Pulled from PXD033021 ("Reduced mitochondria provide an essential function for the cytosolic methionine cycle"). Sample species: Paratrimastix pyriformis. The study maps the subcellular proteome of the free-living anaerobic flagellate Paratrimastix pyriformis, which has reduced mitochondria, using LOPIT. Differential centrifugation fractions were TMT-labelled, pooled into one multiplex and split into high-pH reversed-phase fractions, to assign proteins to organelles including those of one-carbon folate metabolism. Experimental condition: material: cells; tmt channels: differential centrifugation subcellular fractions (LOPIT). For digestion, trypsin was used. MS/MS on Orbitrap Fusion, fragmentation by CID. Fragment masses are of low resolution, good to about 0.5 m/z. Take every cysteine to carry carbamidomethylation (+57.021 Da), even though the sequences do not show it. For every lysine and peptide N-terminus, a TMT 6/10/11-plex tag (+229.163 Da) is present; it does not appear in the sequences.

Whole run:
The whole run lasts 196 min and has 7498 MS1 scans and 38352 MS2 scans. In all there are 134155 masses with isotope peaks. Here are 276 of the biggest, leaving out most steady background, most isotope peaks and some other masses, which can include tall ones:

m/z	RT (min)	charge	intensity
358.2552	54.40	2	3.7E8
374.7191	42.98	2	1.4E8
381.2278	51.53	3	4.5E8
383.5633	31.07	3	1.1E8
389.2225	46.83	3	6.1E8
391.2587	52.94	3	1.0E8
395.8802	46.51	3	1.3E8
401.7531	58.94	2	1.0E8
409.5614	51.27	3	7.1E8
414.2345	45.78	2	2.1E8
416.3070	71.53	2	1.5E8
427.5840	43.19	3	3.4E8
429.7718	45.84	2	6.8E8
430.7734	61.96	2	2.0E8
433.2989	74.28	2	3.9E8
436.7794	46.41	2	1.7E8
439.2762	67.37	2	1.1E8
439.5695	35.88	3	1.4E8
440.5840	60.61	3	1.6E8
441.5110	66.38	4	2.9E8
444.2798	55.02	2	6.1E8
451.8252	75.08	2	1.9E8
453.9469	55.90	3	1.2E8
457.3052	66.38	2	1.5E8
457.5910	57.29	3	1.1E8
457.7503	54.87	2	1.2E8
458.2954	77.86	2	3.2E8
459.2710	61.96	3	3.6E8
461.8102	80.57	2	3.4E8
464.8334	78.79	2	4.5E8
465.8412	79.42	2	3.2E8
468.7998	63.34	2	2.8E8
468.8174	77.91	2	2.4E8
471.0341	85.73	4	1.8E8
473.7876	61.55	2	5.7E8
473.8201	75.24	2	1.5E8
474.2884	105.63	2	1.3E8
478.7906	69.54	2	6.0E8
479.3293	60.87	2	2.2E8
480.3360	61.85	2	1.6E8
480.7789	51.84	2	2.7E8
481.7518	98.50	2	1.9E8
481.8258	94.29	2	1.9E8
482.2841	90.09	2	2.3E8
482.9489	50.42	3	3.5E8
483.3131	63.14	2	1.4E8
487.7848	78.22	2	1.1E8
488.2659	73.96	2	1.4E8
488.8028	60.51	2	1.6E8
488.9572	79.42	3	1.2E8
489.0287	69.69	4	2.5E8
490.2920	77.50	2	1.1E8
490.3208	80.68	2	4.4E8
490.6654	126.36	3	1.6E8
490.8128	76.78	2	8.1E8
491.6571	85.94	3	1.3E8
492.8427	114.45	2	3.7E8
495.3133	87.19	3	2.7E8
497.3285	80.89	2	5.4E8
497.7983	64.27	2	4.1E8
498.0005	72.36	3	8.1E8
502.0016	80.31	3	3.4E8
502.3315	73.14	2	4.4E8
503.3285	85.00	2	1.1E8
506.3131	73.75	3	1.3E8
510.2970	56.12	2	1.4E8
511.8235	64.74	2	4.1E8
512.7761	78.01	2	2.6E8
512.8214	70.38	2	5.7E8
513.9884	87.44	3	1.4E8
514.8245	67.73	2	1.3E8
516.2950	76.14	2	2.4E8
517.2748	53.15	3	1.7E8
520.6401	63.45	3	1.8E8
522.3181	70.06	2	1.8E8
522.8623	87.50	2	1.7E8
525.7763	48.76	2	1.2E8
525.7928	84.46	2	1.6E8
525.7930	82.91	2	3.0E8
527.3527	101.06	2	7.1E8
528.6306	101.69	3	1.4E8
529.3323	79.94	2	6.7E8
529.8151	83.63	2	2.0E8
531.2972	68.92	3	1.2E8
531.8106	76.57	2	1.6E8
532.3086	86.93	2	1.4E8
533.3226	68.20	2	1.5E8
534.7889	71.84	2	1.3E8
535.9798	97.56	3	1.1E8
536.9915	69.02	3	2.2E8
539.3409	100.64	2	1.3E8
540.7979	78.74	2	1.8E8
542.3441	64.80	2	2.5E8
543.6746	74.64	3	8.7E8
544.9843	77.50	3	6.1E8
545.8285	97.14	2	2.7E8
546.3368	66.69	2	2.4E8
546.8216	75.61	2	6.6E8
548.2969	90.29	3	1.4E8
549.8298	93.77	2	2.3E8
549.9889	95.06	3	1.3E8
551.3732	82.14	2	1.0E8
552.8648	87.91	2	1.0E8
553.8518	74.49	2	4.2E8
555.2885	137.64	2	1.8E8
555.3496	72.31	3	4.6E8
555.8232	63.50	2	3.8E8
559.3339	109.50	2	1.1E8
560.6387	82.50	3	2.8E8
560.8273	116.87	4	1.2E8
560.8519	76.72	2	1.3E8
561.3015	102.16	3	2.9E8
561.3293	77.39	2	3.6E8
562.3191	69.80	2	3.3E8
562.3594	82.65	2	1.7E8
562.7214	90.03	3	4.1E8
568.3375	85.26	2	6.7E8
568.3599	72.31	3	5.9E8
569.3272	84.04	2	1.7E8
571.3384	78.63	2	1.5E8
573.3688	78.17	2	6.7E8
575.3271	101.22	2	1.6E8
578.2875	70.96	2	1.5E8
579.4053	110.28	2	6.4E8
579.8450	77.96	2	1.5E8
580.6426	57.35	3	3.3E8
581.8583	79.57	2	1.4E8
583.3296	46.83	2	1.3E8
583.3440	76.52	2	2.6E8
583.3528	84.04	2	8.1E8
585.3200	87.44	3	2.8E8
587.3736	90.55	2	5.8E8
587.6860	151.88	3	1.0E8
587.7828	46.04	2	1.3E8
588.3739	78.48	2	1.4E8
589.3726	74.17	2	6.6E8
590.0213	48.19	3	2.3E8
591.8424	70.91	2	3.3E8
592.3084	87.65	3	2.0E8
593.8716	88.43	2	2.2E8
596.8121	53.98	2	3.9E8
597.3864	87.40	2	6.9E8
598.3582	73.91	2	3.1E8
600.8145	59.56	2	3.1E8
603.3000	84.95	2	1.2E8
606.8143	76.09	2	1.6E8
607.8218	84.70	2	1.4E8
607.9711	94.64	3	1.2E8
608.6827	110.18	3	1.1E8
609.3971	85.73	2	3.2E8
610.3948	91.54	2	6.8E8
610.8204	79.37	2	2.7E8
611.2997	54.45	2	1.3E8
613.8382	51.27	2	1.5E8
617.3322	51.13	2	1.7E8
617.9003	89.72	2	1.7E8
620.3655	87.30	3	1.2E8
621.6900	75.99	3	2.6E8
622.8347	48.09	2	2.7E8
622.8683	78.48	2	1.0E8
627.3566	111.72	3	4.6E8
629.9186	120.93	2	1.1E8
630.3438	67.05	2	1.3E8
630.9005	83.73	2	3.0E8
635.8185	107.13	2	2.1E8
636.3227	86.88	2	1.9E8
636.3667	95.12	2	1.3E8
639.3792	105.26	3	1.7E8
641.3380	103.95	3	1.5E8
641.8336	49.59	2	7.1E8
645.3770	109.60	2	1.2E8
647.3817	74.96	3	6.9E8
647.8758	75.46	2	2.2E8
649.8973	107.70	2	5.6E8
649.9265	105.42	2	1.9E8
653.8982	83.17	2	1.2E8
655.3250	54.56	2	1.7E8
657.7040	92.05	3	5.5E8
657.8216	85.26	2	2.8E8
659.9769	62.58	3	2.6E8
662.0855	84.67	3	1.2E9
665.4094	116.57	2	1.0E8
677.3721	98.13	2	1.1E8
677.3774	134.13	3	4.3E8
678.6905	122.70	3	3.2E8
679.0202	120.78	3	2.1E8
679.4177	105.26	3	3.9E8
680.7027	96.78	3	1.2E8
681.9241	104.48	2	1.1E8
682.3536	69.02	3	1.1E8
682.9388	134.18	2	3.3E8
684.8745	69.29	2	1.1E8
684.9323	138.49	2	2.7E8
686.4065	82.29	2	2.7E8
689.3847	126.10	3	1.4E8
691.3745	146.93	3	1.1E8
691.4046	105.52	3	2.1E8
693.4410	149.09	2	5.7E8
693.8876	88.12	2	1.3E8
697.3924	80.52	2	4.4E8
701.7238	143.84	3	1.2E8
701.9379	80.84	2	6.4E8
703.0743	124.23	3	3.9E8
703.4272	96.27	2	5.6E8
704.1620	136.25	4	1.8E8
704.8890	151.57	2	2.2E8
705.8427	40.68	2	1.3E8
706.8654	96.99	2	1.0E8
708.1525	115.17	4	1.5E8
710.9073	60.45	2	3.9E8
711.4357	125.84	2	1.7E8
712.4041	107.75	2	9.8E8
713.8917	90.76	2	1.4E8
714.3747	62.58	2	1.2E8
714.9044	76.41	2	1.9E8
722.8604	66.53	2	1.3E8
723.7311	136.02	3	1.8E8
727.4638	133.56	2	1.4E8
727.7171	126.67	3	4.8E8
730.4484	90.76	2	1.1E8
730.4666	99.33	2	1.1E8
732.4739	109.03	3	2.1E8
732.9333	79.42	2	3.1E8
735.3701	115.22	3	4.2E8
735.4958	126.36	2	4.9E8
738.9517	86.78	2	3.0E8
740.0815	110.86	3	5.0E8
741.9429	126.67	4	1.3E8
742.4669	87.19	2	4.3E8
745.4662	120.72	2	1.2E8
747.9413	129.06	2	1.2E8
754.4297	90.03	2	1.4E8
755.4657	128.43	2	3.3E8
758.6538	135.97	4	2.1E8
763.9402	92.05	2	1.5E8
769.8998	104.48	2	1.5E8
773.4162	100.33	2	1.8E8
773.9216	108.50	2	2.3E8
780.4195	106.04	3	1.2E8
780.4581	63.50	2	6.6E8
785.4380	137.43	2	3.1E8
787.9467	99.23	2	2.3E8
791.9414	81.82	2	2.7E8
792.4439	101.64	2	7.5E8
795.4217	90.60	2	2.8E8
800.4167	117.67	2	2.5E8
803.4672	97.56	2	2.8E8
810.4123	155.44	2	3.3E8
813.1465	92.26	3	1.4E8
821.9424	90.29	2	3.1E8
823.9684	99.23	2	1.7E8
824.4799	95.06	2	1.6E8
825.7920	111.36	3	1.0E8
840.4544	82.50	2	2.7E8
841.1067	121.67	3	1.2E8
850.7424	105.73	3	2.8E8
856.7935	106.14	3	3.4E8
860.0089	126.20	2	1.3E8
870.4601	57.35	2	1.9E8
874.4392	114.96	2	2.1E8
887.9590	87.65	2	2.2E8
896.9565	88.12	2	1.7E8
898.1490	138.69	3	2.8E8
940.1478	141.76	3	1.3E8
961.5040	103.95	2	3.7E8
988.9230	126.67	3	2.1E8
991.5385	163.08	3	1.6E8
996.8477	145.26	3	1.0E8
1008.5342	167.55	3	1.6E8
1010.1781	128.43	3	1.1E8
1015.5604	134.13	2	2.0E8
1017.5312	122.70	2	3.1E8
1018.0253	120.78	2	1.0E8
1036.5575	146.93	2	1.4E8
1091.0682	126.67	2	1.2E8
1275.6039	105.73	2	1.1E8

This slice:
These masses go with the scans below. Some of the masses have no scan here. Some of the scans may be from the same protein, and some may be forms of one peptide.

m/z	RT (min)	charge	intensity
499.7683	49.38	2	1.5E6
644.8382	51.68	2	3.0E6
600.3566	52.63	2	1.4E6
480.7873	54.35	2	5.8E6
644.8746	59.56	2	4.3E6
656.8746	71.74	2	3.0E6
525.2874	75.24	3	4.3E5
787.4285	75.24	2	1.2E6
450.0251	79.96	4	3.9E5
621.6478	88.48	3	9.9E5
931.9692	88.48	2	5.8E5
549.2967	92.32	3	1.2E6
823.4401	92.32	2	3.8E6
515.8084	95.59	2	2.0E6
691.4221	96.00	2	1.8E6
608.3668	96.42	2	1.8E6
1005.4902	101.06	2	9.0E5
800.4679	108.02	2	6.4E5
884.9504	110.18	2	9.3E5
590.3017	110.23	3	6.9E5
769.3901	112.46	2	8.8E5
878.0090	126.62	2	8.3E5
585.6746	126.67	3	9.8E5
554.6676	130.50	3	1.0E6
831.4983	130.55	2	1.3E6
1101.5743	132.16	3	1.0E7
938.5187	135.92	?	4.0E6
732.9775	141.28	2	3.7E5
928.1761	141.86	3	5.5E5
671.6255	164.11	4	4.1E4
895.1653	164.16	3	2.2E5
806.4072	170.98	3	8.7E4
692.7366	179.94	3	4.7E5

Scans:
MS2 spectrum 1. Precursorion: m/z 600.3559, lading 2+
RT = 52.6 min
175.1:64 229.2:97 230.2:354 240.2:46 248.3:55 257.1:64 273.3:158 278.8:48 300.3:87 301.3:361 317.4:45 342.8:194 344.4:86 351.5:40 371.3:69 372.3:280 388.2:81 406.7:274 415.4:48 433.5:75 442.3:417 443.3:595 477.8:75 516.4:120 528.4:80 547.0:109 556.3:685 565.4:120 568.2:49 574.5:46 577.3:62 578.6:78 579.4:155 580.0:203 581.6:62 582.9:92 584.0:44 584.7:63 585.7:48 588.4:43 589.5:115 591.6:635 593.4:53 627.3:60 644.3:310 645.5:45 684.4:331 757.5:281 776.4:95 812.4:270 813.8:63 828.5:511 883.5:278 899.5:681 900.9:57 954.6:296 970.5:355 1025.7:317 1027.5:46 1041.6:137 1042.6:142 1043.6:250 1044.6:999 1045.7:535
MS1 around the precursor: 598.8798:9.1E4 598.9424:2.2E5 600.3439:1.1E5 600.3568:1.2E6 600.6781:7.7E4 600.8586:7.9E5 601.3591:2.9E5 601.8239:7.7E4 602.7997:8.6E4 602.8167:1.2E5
Suggested sequence: AAAIQQAAAR, high
Matched peaks:
| m/z | ion |
|---|---|
| 175.1 | y1 |
| 388.2 | y4 |
| 516.4 | y5 |
| 644.3 | y6 |
| 757.5 | y7 |
| 828.5 | y8 |
| 899.5 | y9 |
| 301.3 | b1 |
| 372.3 | b2 |
| 443.3 | b3 |
| 556.3 | b4 |
| 684.4 | b5 |
| 812.4 | b6 |
| 883.5 | b7 |
| 954.6 | b8 |
| 1025.7 | b9 |
| 229.2 | y2-NH3 |
| 627.3 | y6-NH3 |
| 273.3 | a1 |
| 528.4 | a4 |
| 591.6 | precursor-H2O++ |
| 645.5 | y6 isotope |

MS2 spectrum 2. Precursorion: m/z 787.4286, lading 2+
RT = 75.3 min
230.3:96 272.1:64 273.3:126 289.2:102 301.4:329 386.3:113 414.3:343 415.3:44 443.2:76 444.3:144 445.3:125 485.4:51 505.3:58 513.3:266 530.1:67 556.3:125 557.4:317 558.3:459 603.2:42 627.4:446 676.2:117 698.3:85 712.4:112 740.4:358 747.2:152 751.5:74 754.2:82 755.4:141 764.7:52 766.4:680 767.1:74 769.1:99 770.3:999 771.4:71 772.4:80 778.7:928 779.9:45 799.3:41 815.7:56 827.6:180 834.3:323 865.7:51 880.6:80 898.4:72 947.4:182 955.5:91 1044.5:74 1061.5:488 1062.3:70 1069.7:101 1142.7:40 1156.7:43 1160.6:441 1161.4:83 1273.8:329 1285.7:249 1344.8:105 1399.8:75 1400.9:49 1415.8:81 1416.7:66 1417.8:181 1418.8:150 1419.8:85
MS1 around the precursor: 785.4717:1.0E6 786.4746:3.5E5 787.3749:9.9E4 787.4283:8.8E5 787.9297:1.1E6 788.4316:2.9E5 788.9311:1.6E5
Suggested sequence: AIVNLSAGNSENR, high
Matched peaks:
| m/z | ion |
|---|---|
| 289.2 | y2 |
| 505.3 | y4 |
| 676.2 | y6 |
| 834.3 | y8 |
| 947.4 | y9 |
| 1061.5 | y10 |
| 1160.6 | y11 |
| 1273.8 | y12 |
| 301.4 | b1 |
| 414.3 | b2 |
| 513.3 | b3 |
| 627.4 | b4 |
| 740.4 | b5 |
| 827.6 | b6 |
| 898.4 | b7 |
| 955.5 | b8 |
| 1069.7 | b9 |
| 1156.7 | b10 |
| 1285.7 | b11 |
| 1399.8 | b12 |
| 272.1 | y2-NH3 |
| 1044.5 | y10-NH3 |
| 1142.7 | y11-H2O |
| 880.6 | b7-H2O |
| 273.3 | a1 |
| 386.3 | a2 |
| 485.4 | a3 |
| 712.4 | a5 |
| 778.7 | precursor-H2O++ |
| 415.3 | b2 isotope |
| 1062.3 | y10 isotope |
| 1400.9 | b12 isotope |

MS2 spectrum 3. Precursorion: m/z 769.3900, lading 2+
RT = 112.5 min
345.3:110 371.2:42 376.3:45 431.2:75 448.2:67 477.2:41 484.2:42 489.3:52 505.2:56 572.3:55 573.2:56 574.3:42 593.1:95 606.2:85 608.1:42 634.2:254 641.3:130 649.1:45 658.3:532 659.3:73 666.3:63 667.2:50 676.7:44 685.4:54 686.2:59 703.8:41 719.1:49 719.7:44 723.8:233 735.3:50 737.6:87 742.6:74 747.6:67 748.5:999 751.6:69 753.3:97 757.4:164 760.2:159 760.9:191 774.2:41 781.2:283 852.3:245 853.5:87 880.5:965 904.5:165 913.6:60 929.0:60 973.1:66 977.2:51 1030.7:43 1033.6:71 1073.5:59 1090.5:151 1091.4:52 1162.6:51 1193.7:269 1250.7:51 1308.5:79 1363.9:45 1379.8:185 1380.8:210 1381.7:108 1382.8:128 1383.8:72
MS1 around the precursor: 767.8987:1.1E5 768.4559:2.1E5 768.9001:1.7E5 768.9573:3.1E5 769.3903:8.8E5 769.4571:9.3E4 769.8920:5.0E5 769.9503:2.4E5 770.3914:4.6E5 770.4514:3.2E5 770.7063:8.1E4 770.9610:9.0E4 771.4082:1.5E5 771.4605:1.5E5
Suggested sequence: DCEFVPICLR, high
Matched peaks:
| m/z | ion |
|---|---|
| 448.2 | y3 |
| 658.3 | y5 |
| 757.4 | y6 |
| 904.5 | y7 |
| 1033.6 | y8 |
| 1193.7 | y9 |
| 345.3 | b1 |
| 505.2 | b2 |
| 634.2 | b3 |
| 781.2 | b4 |
| 880.5 | b5 |
| 1090.5 | b7 |
| 1250.7 | b8 |
| 431.2 | y3-NH3 |
| 641.3 | y5-NH3 |
| 477.2 | a2 |
| 606.2 | a3 |
| 753.3 | a4 |
| 852.3 | a5 |
| 760.2 | precursor-H2O++ |
| 659.3 | y5 isotope |
| 1091.4 | b7 isotope |

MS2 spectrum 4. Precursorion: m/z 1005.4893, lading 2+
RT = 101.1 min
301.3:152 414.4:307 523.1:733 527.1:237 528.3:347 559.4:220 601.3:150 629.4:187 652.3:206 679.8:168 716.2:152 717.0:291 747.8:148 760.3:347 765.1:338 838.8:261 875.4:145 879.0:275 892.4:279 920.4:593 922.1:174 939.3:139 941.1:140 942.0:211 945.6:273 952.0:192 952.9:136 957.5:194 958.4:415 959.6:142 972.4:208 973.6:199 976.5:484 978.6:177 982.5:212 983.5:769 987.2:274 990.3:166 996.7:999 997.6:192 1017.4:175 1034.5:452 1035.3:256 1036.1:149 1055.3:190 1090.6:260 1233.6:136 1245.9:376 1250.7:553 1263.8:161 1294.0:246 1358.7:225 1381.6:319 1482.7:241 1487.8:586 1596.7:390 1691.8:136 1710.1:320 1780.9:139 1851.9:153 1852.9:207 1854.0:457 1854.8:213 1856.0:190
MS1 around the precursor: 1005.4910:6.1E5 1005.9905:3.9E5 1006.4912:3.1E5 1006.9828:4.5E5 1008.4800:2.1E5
Suggested sequence: ALNTMCNPNLEGFSGR, high
Matched peaks:
| m/z | ion |
|---|---|
| 523.1 | y5 |
| 652.3 | y6 |
| 765.1 | y7 |
| 976.5 | y9 |
| 1090.6 | y10 |
| 1250.7 | y11 |
| 1381.6 | y12 |
| 1482.7 | y13 |
| 1596.7 | y14 |
| 1710.1 | y15 |
| 301.3 | b1 |
| 414.4 | b2 |
| 528.3 | b3 |
| 629.4 | b4 |
| 760.3 | b5 |
| 920.4 | b6 |
| 1034.5 | b7 |
| 1358.7 | b10 |
| 1487.8 | b11 |
| 1691.8 | b13 |
| 1233.6 | y11-NH3 |
| 1017.4 | b7-NH3 |
| 601.3 | a4 |
| 892.4 | a6 |
| 996.7 | precursor-H2O++ |
| 1035.3 | b7 isotope |

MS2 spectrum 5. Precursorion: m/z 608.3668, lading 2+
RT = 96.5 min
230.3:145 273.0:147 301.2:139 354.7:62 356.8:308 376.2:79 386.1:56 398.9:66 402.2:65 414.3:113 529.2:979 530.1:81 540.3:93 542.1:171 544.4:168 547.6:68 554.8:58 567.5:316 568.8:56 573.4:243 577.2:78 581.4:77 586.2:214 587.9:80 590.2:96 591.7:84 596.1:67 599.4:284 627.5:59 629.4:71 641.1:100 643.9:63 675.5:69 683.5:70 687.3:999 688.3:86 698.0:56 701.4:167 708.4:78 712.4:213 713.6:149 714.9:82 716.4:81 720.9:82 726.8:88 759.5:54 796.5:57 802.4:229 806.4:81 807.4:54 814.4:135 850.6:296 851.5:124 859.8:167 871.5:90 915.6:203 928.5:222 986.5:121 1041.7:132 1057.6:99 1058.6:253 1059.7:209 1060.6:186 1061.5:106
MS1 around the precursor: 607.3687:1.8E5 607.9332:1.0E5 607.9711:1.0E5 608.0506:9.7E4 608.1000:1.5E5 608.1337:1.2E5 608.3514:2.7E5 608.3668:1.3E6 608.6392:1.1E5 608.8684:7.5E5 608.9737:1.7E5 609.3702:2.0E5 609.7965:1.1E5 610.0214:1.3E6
Suggested sequence: ALDATLGGLR, high
Matched peaks:
| m/z | ion |
|---|---|
| 402.2 | y4 |
| 687.3 | y7 |
| 802.4 | y8 |
| 915.6 | y9 |
| 301.2 | b1 |
| 414.3 | b2 |
| 529.2 | b3 |
| 701.4 | b5 |
| 814.4 | b6 |
| 871.5 | b7 |
| 928.5 | b8 |
| 1041.7 | b9 |
| 683.5 | b5-H2O |
| 796.5 | b6-H2O |
| 386.1 | a2 |
| 530.1 | b3 isotope |
| 688.3 | y7 isotope |

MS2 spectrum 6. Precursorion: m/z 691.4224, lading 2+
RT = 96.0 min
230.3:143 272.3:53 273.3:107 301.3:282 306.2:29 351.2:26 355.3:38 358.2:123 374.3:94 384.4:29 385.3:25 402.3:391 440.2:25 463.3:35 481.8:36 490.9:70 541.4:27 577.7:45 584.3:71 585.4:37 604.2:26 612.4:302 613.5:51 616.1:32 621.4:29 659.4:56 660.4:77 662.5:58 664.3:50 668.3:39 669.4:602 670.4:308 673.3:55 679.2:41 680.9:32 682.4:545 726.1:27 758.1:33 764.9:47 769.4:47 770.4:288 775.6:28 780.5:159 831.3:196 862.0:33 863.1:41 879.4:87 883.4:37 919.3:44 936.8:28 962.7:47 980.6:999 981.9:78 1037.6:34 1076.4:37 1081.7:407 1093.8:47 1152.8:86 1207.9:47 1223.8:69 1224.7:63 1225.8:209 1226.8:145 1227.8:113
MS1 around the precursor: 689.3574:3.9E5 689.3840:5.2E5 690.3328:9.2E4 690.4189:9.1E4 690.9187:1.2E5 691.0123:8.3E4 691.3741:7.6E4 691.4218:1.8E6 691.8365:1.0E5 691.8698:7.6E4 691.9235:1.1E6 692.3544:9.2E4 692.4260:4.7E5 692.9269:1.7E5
Suggested sequence: ATPLPAVTIGGR, high
Matched peaks:
| m/z | ion |
|---|---|
| 770.4 | y8 |
| 980.6 | y10 |
| 1081.7 | y11 |
| 541.4 | y11++ |
| 301.3 | b1 |
| 612.4 | b4 |
| 780.5 | b6 |
| 879.4 | b7 |
| 1093.8 | b9 |
| 1207.9 | b11 |
| 272.3 | y3-NH3 |
| 273.3 | a1 |
| 374.3 | a2 |
| 402.3 | y4 or b2 |
| 682.4 | precursor-H2O++ |
| 613.5 | b4 isotope |

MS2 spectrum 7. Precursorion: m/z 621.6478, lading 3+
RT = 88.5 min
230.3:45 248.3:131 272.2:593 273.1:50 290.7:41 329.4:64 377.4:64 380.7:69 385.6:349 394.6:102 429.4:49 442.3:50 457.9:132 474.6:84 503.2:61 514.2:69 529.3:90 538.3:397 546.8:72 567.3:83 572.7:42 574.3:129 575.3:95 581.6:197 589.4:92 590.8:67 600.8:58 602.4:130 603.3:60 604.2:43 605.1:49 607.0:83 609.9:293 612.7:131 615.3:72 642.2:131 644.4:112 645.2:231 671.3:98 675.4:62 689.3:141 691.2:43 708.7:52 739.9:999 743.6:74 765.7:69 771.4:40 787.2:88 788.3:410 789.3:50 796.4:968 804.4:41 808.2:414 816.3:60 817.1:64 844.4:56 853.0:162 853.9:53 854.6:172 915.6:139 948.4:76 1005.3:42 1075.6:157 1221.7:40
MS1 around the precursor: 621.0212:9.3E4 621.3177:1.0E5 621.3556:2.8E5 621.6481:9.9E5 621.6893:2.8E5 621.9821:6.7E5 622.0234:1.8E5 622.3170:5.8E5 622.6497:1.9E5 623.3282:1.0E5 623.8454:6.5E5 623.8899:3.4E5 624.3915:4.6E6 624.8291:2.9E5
Suggested sequence: VICSVCGSEQELPR, high
Matched peaks:
| m/z | ion |
|---|---|
| 272.2 | y2 |
| 385.6 | y3 |
| 514.2 | y4 |
| 642.2 | y5 |
| 771.4 | y6 |
| 915.6 | y8 |
| 1075.6 | y9 |
| 538.3 | y9++ |
| 329.4 | b1 |
| 442.3 | b2 |
| 602.4 | b3 |
| 689.3 | b4 |
| 788.3 | b5 |
| 948.4 | b6 |
| 1005.3 | b7 |
| 546.8 | b8++ |
| 1221.7 | b9 |
| 675.4 | b10++ |
| 739.9 | b11++ |
| 796.4 | b12++ |
| 529.3 | y9-H2O++ |
| 671.3 | b4-H2O |
| 574.3 | a3 |
| 603.3 | b3 isotope |
| 789.3 | b5 isotope |

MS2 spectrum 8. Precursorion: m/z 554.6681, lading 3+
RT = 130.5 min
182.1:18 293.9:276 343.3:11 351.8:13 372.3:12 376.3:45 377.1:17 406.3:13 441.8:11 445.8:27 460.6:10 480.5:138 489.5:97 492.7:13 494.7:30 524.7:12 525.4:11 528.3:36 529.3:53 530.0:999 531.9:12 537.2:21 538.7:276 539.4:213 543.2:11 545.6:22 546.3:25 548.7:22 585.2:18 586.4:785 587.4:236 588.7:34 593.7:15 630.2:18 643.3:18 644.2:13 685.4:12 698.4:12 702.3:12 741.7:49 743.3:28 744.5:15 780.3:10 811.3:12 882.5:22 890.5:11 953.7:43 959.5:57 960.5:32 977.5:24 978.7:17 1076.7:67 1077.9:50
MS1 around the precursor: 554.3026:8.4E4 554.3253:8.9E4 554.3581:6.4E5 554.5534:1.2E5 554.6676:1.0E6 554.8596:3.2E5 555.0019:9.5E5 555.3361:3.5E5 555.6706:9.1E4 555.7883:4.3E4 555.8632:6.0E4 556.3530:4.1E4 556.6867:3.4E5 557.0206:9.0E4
Suggested sequence: EGDVLFSVPLK, high
Matched peaks:
| m/z | ion |
|---|---|
| 376.3 | y1 |
| 586.4 | y3 |
| 293.9 | y3++ |
| 743.3 | b5 |
| 445.8 | b6++ |
| 977.5 | b7 |
| 1076.7 | b8 |
| 538.7 | b8++ |
| 959.5 | b7-H2O |
| 480.5 | b7-H2O++ |
| 530.0 | b8-H2O++ |
| 489.5 | y2 or b7++ |
| 548.7 | precursor-H2O+++ |
| 377.1 | y1 isotope |
| 744.5 | b5 isotope |
| 960.5 | b7-H2O isotope |
| 978.7 | b7 isotope |

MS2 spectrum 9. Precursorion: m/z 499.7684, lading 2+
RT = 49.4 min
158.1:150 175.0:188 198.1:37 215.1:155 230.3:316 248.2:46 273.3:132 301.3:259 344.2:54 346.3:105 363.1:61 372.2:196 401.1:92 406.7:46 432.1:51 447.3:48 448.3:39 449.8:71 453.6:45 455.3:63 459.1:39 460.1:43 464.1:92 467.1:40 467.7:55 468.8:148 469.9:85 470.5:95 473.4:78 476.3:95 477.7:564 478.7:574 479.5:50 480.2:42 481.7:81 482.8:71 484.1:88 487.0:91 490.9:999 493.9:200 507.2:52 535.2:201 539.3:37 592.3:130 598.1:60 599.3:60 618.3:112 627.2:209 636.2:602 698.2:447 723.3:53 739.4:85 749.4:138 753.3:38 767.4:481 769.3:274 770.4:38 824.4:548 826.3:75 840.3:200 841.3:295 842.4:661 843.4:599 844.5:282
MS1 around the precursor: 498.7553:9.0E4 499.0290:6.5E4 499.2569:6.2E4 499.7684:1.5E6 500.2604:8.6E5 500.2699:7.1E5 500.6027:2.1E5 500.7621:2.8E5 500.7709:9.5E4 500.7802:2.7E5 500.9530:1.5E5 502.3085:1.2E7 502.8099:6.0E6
Suggested sequence: AAYTMGR, high
Matched peaks:
| m/z | ion |
|---|---|
| 175.0 | y1 |
| 363.1 | y3 |
| 464.1 | y4 |
| 627.2 | y5 |
| 698.2 | y6 |
| 301.3 | b1 |
| 372.2 | b2 |
| 535.2 | b3 |
| 636.2 | b4 |
| 767.4 | b5 |
| 824.4 | b6 |
| 158.1 | y1-NH3 |
| 215.1 | y2-NH3 |
| 447.3 | y4-NH3 |
| 618.3 | b4-H2O |
| 749.4 | b5-H2O |
| 273.3 | a1 |
| 344.2 | a2 |
| 507.2 | a3 |
| 490.9 | precursor-H2O++ |

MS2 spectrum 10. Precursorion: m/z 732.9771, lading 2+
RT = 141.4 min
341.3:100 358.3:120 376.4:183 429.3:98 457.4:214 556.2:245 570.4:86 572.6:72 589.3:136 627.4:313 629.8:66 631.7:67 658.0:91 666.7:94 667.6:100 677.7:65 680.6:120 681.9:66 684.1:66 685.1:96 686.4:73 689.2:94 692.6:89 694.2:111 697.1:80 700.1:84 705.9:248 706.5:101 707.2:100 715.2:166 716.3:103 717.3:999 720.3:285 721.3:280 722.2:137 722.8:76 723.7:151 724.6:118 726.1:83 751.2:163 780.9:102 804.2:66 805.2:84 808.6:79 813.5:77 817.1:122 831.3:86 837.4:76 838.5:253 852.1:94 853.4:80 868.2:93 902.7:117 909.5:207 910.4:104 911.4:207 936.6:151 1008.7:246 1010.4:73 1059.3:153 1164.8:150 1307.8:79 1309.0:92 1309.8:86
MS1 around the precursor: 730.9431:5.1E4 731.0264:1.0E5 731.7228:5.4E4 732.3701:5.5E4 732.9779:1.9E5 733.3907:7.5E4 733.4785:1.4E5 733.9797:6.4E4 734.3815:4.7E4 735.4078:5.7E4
Suggested sequence: AGVVAPLVQLLR, high
Matched peaks:
| m/z | ion |
|---|---|
| 838.5 | y7 |
| 909.5 | y8 |
| 1008.7 | y9 |
| 1164.8 | y11 |
| 358.3 | b2 |
| 457.4 | b3 |
| 556.2 | b4 |
| 627.4 | b5 |
| 837.4 | b7 |
| 936.6 | b8 |
| 706.5 | b6-H2O |
| 429.3 | a3 |
| 910.4 | y8 isotope |

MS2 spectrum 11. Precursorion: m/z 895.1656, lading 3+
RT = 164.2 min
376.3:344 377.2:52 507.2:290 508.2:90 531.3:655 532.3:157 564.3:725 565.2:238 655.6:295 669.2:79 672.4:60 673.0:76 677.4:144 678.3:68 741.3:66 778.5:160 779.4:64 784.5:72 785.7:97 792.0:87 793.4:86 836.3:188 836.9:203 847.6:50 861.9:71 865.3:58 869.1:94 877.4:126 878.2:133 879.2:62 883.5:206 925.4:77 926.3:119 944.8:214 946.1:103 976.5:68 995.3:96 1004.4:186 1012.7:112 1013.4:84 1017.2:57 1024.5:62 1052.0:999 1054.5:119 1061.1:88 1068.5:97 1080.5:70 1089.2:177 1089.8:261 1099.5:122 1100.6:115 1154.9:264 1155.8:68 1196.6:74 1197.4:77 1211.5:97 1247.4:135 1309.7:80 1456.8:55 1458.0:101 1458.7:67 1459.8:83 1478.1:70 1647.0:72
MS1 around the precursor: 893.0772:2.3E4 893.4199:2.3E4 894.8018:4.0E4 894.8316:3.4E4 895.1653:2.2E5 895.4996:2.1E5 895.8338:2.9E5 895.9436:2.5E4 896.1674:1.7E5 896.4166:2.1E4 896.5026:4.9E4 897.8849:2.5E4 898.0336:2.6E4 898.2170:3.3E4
Suggested sequence: STLPPETLQLFQSSFTLGMK, high
Matched peaks:
| m/z | ion |
|---|---|
| 376.3 | y1 |
| 507.2 | y2 |
| 564.3 | y3 |
| 677.4 | y4 |
| 778.5 | y5 |
| 925.4 | y6 |
| 1012.7 | y7 |
| 1099.5 | y8 |
| 865.3 | y13++ |
| 531.3 | b3 |
| 1068.5 | b8 |
| 1196.6 | b9 |
| 1309.7 | b10 |
| 655.6 | b10++ |
| 1456.8 | b11 |
| 793.4 | b12++ |
| 836.9 | b13++ |
| 1004.4 | b16++ |
| 1089.2 | b18++ |
| 1154.9 | b19++ |
| 1052.0 | b17-H2O++ |
| 377.2 | y1 isotope |
| 508.2 | y2 isotope |
| 532.3 | b3 isotope |
| 565.2 | y3 isotope |
| 678.3 | y4 isotope |
| 779.4 | y5 isotope |

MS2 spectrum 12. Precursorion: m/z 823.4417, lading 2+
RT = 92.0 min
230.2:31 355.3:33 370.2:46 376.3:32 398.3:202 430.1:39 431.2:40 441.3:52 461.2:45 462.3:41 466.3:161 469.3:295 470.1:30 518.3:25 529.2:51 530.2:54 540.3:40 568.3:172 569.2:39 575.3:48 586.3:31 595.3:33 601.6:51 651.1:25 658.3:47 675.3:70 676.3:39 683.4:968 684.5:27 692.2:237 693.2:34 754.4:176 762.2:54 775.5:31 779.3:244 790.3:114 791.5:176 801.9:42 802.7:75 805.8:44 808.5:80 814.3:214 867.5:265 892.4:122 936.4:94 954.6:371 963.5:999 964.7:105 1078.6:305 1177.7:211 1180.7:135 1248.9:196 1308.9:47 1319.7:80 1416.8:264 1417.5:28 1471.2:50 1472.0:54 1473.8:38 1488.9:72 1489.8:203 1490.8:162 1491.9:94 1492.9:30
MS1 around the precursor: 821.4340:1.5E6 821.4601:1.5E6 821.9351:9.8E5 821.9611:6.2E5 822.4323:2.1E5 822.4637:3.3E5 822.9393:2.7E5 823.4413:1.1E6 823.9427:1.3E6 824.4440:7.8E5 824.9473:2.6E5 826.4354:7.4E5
Suggested sequence: PAAVDALSPEQYR, high
Matched peaks:
| m/z | ion |
|---|---|
| 466.3 | y3 |
| 595.3 | y4 |
| 692.2 | y5 |
| 779.3 | y6 |
| 892.4 | y7 |
| 963.5 | y8 |
| 1078.6 | y9 |
| 1177.7 | y10 |
| 1319.7 | y12 |
| 398.3 | b2 |
| 469.3 | b3 |
| 568.3 | b4 |
| 683.4 | b5 |
| 754.4 | b6 |
| 867.5 | b7 |
| 954.6 | b8 |
| 1180.7 | b10 |
| 675.3 | y5-NH3 |
| 936.4 | b8-H2O |
| 370.2 | a2 |
| 441.3 | a3 |
| 814.3 | precursor-H2O++ |
| 470.1 | b3 isotope |
| 569.2 | b4 isotope |
| 676.3 | y5-NH3 isotope |
| 684.5 | b5 isotope |
| 693.2 | y5 isotope |

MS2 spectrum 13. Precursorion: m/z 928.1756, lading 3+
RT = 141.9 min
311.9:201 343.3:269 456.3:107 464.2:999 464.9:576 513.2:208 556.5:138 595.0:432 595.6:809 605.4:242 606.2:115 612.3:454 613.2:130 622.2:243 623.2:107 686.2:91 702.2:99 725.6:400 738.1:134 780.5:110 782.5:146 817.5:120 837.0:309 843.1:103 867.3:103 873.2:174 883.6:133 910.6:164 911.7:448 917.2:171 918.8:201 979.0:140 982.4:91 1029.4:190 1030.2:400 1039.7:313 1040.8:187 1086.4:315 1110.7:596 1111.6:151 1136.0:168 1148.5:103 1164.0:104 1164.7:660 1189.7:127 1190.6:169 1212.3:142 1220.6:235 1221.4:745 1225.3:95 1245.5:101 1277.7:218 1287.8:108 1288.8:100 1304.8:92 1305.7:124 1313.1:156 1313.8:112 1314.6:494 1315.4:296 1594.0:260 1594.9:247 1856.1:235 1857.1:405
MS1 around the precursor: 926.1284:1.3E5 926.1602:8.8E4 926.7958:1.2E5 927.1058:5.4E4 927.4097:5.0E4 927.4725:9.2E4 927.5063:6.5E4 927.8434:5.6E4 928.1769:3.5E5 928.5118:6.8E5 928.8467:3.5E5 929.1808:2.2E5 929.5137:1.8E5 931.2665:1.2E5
Suggested sequence: ILGVLGEQAPTAVDFDFSAPPRPR, high
Matched peaks:
| m/z | ion |
|---|---|
| 311.9 | y5++ |
| 780.5 | y7 |
| 1189.7 | y10 |
| 595.6 | y10++ |
| 702.2 | y12++ |
| 738.1 | y13++ |
| 837.0 | y15++ |
| 1029.4 | y19++ |
| 1086.4 | y20++ |
| 1136.0 | y21++ |
| 1164.0 | y22++ |
| 1220.6 | y23++ |
| 343.3 | b1 |
| 456.3 | b2 |
| 513.2 | b3 |
| 612.3 | b4 |
| 725.6 | b5 |
| 782.5 | b6 |
| 911.7 | b7 |
| 1039.7 | b8 |
| 1110.7 | b9 |
| 1594.0 | b14 |
| 1856.1 | b16 |
| 605.4 | y5-NH3 |
| 910.6 | y8-NH3 |
| 883.6 | a7 |
| 1304.8 | y11 or b23++ |
| 606.2 | y5-NH3 isotope |
| 613.2 | b4 isotope |
| 1040.8 | b8 isotope |
| 1111.6 | b9 isotope |
| 1594.9 | b14 isotope |

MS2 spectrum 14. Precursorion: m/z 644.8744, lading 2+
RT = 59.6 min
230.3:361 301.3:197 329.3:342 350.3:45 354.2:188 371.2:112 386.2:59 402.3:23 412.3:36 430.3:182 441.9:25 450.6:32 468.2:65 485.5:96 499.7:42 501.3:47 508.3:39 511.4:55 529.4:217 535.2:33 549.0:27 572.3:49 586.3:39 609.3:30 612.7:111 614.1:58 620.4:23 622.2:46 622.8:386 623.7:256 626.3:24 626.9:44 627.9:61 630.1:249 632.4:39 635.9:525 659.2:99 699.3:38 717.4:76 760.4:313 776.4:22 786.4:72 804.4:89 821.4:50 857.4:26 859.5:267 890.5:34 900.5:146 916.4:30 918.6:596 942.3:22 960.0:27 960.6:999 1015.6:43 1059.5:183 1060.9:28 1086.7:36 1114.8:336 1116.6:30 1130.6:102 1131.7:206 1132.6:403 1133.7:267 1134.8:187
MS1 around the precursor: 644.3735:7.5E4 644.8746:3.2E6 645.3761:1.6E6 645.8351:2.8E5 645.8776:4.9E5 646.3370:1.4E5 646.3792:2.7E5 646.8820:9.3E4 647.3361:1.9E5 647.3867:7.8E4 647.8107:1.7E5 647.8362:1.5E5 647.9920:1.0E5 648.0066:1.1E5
Suggested sequence: VTVTSSNPVR, high
Matched peaks:
| m/z | ion |
|---|---|
| 371.2 | y3 |
| 485.5 | y4 |
| 572.3 | y5 |
| 659.2 | y6 |
| 760.4 | y7 |
| 859.5 | y8 |
| 960.6 | y9 |
| 329.3 | b1 |
| 430.3 | b2 |
| 529.4 | b3 |
| 717.4 | b5 |
| 804.4 | b6 |
| 918.6 | b7 |
| 1015.6 | b8 |
| 1114.8 | b9 |
| 354.2 | y3-NH3 |
| 468.2 | y4-NH3 |
| 412.3 | b2-H2O |
| 511.4 | b3-H2O |
| 786.4 | b6-H2O |
| 900.5 | b7-H2O |
| 301.3 | a1 |
| 402.3 | a2 |
| 501.3 | a3 |
| 1086.7 | a9 |
| 635.9 | precursor-H2O++ |

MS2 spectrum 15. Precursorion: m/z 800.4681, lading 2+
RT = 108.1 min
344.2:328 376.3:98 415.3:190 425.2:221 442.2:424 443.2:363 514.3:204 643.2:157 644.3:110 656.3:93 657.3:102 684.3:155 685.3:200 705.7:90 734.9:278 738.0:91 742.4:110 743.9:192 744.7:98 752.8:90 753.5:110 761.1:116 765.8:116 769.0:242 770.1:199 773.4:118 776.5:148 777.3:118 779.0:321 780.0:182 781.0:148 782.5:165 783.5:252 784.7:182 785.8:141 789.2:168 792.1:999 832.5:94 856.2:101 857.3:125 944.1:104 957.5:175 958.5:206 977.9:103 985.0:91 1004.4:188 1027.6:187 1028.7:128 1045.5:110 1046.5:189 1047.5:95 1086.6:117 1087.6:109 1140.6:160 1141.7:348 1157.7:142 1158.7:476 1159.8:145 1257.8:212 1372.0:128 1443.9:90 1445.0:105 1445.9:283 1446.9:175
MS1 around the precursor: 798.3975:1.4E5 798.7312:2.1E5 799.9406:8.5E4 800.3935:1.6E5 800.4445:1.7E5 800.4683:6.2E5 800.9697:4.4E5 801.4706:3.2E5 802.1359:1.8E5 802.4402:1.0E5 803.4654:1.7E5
Suggested sequence: NVAETSLTIPGIR, high
Matched peaks:
| m/z | ion |
|---|---|
| 442.2 | y4 |
| 656.3 | y6 |
| 957.5 | y9 |
| 1086.6 | y10 |
| 1157.7 | y11 |
| 344.2 | b1 |
| 514.3 | b3 |
| 1045.5 | b8 |
| 1158.7 | b9 |
| 1027.6 | b8-H2O |
| 415.3 | a2 |
| 425.2 | b2-H2O or y4-NH3 |
| 1140.6 | y11-NH3 or b9-H2O |
| 1028.7 | b8-H2O isotope |
| 1159.8 | b9 isotope |

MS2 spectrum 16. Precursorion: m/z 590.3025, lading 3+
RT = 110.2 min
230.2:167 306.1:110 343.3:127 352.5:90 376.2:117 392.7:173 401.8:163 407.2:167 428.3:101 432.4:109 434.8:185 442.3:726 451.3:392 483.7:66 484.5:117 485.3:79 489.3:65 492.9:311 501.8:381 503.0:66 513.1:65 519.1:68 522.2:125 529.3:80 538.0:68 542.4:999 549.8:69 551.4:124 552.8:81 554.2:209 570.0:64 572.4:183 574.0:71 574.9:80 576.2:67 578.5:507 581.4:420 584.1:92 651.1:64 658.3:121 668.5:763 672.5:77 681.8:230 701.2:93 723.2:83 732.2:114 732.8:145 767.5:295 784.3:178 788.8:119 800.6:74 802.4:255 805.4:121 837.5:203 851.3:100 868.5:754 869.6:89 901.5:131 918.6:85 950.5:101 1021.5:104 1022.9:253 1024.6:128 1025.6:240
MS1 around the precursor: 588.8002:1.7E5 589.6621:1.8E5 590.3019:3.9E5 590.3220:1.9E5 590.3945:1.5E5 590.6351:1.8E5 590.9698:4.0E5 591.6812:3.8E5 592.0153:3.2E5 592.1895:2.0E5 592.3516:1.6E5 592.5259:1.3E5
Suggested sequence: AMPGDTVTVNFTMR, high
Matched peaks:
| m/z | ion |
|---|---|
| 306.1 | y2 |
| 407.2 | y3 |
| 554.2 | y4 |
| 668.5 | y5 |
| 767.5 | y6 |
| 868.5 | y7 |
| 434.8 | y7++ |
| 484.5 | y8++ |
| 432.4 | b2 |
| 529.3 | b3 |
| 701.2 | b5 |
| 802.4 | b6 |
| 901.5 | b7 |
| 451.3 | b7++ |
| 501.8 | b8++ |
| 551.4 | b9++ |
| 681.8 | b11++ |
| 732.8 | b12++ |
| 784.3 | b6-H2O |
| 442.3 | b7-H2O++ |
| 492.9 | b8-H2O++ |
| 542.4 | b9-H2O++ |
| 869.6 | y7 isotope |

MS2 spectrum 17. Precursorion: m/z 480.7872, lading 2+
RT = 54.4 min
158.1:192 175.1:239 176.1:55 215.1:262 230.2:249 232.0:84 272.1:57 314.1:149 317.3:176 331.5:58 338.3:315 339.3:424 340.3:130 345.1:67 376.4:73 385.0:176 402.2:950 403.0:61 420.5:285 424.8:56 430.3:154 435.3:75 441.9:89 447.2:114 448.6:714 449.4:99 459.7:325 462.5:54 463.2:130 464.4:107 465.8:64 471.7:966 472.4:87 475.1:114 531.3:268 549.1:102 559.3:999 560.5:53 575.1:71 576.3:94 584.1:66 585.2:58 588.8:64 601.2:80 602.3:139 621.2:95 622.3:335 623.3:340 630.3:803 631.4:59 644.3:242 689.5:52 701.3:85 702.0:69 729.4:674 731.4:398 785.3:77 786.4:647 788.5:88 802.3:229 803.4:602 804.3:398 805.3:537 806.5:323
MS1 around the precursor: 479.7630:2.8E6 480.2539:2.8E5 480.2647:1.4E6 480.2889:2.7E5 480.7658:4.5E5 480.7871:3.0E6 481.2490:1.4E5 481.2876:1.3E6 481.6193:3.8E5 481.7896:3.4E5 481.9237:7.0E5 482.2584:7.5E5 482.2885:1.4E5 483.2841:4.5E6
Suggested sequence: SIEAVGR, low; else SLEAVGR, very low
Leucine and isoleucine cannot be told apart here.
Matched peaks (top candidate):
| m/z | ion |
|---|---|
| 175.1 | y1 |
| 232.0 | y2 |
| 402.2 | y4 |
| 644.3 | y6 |
| 317.3 | b1 |
| 430.3 | b2 |
| 559.3 | b3 |
| 630.3 | b4 |
| 729.4 | b5 |
| 786.4 | b6 |
| 158.1 | y1-NH3 |
| 215.1 | y2-NH3 |
| 602.3 | a4 |
| 531.3 | y5 or a3 |
| 471.7 | precursor-H2O++ |
| 560.5 | b3 isotope |
| 631.4 | b4 isotope |

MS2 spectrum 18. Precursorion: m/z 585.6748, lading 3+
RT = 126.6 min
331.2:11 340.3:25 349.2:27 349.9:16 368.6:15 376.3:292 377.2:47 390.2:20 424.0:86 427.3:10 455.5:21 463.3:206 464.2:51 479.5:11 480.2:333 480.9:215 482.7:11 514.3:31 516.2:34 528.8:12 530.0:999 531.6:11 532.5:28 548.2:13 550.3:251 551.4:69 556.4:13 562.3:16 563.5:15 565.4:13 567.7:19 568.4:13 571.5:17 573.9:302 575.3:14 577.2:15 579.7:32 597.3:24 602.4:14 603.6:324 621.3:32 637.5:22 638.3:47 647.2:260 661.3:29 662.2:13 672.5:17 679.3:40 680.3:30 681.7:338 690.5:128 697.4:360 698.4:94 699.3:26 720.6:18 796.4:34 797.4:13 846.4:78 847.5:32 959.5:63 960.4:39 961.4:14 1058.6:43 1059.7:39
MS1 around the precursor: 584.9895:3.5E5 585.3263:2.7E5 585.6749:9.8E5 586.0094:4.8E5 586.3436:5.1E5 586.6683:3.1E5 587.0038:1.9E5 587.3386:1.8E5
Suggested sequence: IDYPQLVFSSK, high
Matched peaks:
| m/z | ion |
|---|---|
| 376.3 | y1 |
| 463.3 | y2 |
| 550.3 | y3 |
| 697.4 | y4 |
| 349.2 | y4++ |
| 796.4 | y5 |
| 455.5 | y6++ |
| 621.3 | b3 |
| 846.4 | b5 |
| 424.0 | b5++ |
| 959.5 | b6 |
| 480.2 | b6++ |
| 1058.6 | b7 |
| 530.0 | b7++ |
| 603.6 | b8++ |
| 647.2 | b9++ |
| 690.5 | b10++ |
| 679.3 | y4-H2O |
| 681.7 | b10-H2O++ |
| 377.2 | y1 isotope |
| 464.2 | y2 isotope |
| 551.4 | y3 isotope |
| 698.4 | y4 isotope |
| 797.4 | y5 isotope |
| 847.5 | b5 isotope |
| 960.4 | b6 isotope |

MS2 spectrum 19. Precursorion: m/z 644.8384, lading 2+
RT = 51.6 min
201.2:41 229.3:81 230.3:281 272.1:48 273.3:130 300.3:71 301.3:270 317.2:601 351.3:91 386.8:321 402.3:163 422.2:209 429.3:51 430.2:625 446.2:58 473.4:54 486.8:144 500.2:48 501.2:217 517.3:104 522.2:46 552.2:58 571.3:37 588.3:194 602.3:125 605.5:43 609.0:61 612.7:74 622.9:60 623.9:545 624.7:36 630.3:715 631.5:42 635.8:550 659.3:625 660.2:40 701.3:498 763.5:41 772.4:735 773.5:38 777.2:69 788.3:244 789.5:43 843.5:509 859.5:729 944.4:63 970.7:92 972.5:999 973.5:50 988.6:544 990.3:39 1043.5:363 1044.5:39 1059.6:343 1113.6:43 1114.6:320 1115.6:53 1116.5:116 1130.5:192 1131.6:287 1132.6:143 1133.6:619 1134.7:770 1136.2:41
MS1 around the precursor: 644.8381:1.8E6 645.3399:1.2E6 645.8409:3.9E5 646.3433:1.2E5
Suggested sequence: AEAEAAAEAAR, high
Matched peaks:
| m/z | ion |
|---|---|
| 317.2 | y3 |
| 446.2 | y4 |
| 517.3 | y5 |
| 588.3 | y6 |
| 659.3 | y7 |
| 788.3 | y8 |
| 859.5 | y9 |
| 988.6 | y10 |
| 301.3 | b1 |
| 430.2 | b2 |
| 501.2 | b3 |
| 630.3 | b4 |
| 701.3 | b5 |
| 772.4 | b6 |
| 843.5 | b7 |
| 972.5 | b8 |
| 1043.5 | b9 |
| 1114.6 | b10 |
| 300.3 | y3-NH3 |
| 429.3 | y4-NH3 |
| 500.2 | y5-NH3 |
| 571.3 | y6-NH3 |
| 273.3 | a1 |
| 402.3 | a2 |
| 473.4 | a3 |
| 602.3 | a4 |
| 635.8 | precursor-H2O++ |
| 631.5 | b4 isotope |
| 660.2 | y7 isotope |
| 773.5 | b6 isotope |
| 973.5 | b8 isotope |
| 1044.5 | b9 isotope |
| 1115.6 | b10 isotope |

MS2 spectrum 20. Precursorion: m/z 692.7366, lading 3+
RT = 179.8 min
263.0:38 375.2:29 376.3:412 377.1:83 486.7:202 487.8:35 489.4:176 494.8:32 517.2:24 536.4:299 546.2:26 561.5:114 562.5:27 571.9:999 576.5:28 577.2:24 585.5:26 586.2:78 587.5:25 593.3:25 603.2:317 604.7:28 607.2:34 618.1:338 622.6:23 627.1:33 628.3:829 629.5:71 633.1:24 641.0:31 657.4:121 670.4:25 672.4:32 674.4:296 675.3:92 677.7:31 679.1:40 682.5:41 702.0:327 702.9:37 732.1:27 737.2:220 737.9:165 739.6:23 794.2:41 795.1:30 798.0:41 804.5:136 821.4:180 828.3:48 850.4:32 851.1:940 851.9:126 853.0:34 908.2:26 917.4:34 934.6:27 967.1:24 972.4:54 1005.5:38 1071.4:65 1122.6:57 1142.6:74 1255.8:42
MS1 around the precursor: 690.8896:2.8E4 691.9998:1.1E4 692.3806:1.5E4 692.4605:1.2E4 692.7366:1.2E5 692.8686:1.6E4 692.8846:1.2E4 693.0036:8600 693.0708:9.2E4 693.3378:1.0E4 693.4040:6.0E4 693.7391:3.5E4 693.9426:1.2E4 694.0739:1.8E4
Suggested sequence: MSPADQLVALFANLK, high
Matched peaks:
| m/z | ion |
|---|---|
| 376.3 | y1 |
| 489.4 | y2 |
| 603.2 | y3 |
| 674.4 | y4 |
| 821.4 | y5 |
| 934.6 | y6 |
| 1005.5 | y7 |
| 486.7 | b7++ |
| 1071.4 | b8 |
| 536.4 | b8++ |
| 1142.6 | b9 |
| 571.9 | b9++ |
| 1255.8 | b10 |
| 628.3 | b10++ |
| 702.0 | b11++ |
| 737.2 | b12++ |
| 851.1 | b14++ |
| 657.4 | y4-NH3 |
| 804.5 | y5-NH3 |
| 517.2 | a3 |
| 377.1 | y1 isotope |
| 675.3 | y4 isotope |

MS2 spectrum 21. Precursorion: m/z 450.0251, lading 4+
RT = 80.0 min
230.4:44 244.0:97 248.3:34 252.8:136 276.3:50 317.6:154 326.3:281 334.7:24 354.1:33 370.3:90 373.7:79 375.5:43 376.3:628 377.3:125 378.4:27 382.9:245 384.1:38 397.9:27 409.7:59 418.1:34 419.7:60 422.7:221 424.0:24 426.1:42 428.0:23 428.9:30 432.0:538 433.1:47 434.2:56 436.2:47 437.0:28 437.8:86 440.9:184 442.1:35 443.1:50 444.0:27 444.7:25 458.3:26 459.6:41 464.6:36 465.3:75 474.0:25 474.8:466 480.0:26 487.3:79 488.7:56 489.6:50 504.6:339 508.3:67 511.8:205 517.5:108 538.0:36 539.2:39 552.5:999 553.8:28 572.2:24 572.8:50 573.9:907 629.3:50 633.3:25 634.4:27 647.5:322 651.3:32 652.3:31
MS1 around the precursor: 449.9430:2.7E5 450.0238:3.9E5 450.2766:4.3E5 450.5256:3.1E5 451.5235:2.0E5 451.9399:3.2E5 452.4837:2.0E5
Suggested sequence: no reliable match

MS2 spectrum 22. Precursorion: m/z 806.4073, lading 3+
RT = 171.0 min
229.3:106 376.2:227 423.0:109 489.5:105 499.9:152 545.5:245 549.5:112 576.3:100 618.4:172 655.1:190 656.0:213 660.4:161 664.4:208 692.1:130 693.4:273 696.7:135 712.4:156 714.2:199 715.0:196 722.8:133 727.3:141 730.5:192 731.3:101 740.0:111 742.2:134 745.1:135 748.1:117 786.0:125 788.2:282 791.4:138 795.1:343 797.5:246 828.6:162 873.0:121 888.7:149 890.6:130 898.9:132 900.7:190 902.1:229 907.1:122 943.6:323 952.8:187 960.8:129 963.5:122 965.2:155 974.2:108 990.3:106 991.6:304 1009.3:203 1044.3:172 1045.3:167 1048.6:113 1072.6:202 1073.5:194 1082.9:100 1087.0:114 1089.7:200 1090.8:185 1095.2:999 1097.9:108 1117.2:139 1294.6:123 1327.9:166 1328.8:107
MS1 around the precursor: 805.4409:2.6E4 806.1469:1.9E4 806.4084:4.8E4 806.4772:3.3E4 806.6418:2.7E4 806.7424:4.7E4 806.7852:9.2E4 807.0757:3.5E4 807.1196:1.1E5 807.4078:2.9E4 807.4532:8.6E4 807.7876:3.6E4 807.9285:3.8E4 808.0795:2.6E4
Suggested sequence: MPASLDDLPQFNNCALATPL, low
Matched peaks:
| m/z | ion |
|---|---|
| 229.3 | y2 |
| 1072.6 | b8 |
| 722.8 | b11++ |
| 952.8 | b15++ |
| 1009.3 | b16++ |
| 1095.2 | b18++ |
| 727.3 | y7-H2O |
| 943.6 | b15-H2O++ |

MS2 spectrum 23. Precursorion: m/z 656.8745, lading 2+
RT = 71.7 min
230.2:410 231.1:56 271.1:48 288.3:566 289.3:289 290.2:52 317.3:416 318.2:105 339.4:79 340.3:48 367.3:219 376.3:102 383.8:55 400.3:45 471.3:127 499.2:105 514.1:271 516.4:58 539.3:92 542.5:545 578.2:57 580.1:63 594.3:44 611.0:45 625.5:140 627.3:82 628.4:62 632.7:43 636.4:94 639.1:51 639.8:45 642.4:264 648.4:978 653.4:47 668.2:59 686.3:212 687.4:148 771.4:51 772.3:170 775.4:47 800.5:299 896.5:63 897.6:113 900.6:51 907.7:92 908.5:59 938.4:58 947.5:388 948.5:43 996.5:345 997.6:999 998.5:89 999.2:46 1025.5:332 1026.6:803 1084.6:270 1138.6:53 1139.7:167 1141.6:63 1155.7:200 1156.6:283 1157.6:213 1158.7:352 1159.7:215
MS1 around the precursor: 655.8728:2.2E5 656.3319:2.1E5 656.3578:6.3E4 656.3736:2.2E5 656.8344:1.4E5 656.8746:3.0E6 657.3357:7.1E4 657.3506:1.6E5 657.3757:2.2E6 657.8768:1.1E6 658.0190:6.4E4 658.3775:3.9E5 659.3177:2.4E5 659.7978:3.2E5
Suggested sequence: SPQGSPIELR, medium
Matched peaks:
| m/z | ion |
|---|---|
| 288.3 | y2 |
| 627.3 | y5 |
| 771.4 | y7 |
| 996.5 | y9 |
| 499.2 | y9++ |
| 317.3 | b1 |
| 542.5 | b3 |
| 686.3 | b5 |
| 896.5 | b7 |
| 1025.5 | b8 |
| 1138.6 | b9 |
| 271.1 | y2-NH3 |
| 400.3 | y3-NH3 |

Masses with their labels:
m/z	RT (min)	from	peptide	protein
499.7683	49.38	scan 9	AAYTMGR	Protein kinase domain-containing protein (A0ABQ8U8A8)
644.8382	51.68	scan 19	AEAEAAAEAAR	ATP-dependent RNA helicase DEAH13 (A0ABQ8UIW9)
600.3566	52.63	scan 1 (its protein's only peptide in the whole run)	AAAIQQAAAR	Tuftelin-interacting protein 11 (A0ABQ8UQ14) (rests on one peptide)
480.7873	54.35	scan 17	SIEAVGR (I or L uncertain)	Vacuolar protein 8 (A0ABQ8UR41)
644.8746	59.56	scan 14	VTVTSSNPVR	Protein kinase domain-containing protein (A0ABQ8U8A8)
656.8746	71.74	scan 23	SPQGSPIELR (uncertain)	Protein kinase domain-containing protein (A0ABQ8U8A8), if the peptide is right
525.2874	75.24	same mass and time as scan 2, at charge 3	AIVNLSAGNSENR	Vacuolar protein 8 (A0ABQ8UR41)
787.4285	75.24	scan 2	AIVNLSAGNSENR	Vacuolar protein 8 (A0ABQ8UR41)
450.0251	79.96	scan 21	unlabelled	-
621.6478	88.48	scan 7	VICSVCGSEQELPR	Protein kinase domain-containing protein (A0ABQ8U8A8)
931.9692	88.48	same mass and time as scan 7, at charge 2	VICSVCGSEQELPR	Protein kinase domain-containing protein (A0ABQ8U8A8)
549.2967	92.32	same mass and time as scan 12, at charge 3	PAAVDALSPEQYR	Protein kinase domain-containing protein (A0ABQ8U8A8)
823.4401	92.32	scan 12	PAAVDALSPEQYR	Protein kinase domain-containing protein (A0ABQ8U8A8)
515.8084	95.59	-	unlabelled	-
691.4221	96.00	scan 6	ATPLPAVTIGGR	Protein kinase domain-containing protein (A0ABQ8U8A8)
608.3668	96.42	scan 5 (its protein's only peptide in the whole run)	ALDATLGGLR	Uncharacterized protein (A0ABQ8V1F9) (rests on one peptide)
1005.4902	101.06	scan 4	ALNTMCNPNLEGFSGR	a variant or close relative of Vacuolar protein 8 (A0ABQ8UR41)
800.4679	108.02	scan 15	NVAETSLTIPGIR	ATP-dependent RNA helicase DEAH13 (A0ABQ8UIW9)
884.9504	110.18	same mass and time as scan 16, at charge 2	AMPGDTVTVNFTMR	Protein kinase domain-containing protein (A0ABQ8U8A8)
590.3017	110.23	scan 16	AMPGDTVTVNFTMR	Protein kinase domain-containing protein (A0ABQ8U8A8)
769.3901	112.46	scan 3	DCEFVPICLR	Rubisco LSMT substrate-binding domain-containing protein (A0ABQ8UNT8)
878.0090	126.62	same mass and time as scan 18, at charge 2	IDYPQLVFSSK	Rubisco LSMT substrate-binding domain-containing protein (A0ABQ8UNT8)
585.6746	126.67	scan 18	IDYPQLVFSSK	Rubisco LSMT substrate-binding domain-containing protein (A0ABQ8UNT8)
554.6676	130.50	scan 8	EGDVLFSVPLK	Rubisco LSMT substrate-binding domain-containing protein (A0ABQ8UNT8)
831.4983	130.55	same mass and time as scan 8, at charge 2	EGDVLFSVPLK	Rubisco LSMT substrate-binding domain-containing protein (A0ABQ8UNT8)
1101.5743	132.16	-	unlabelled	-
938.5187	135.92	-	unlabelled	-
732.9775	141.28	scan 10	AGVVAPLVQLLR	Vacuolar protein 8 (A0ABQ8UR41)
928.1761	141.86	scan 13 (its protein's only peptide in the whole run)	ILGVLGEQAPTAVDFDFSAPPRPR	Exocyst complex component Sec8 (A0ABQ8UZY6) (rests on one peptide)
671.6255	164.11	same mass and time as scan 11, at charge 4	STLPPETLQLFQSSFTLGMK	ATP-dependent RNA helicase DEAH13 (A0ABQ8UIW9)
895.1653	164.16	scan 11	STLPPETLQLFQSSFTLGMK	ATP-dependent RNA helicase DEAH13 (A0ABQ8UIW9)
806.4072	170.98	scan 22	MPASLDDLPQFNNCALATPL (uncertain)	Protein kinase domain-containing protein (A0ABQ8U8A8), if the peptide is right
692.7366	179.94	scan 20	MSPADQLVALFANLK	a variant or close relative of Vacuolar protein 8 (A0ABQ8UR41)

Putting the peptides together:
- Scans 2, 4, 10, 17 and 20: 5 peptides of Vacuolar protein 8 (PAPYR_2846, A0ABQ8UR41) or of its close relatives.
- Scans 3, 8 and 18: 3 peptides of Rubisco LSMT substrate-binding domain-containing protein (PAPYR_4681, A0ABQ8UNT8). These scans cover residues 46-66 and 73-83 of its 434 residues.
- Scans 6, 7, 9, 12, 14 and 16: 6 peptides of Protein kinase domain-containing protein (PAPYR_9454, A0ABQ8U8A8). These scans cover residues 590-603, 665-674, 677-690, 722-728 and 1393-1417 of its 1752 residues. Scans 22 and 23 may belong here too.
- Scans 11, 15 and 19: 3 peptides of ATP-dependent RNA helicase DEAH13 (PAPYR_4964, A0ABQ8UIW9). These scans cover residues 36-55, 795-807 and 1075-1085 of its 1332 residues.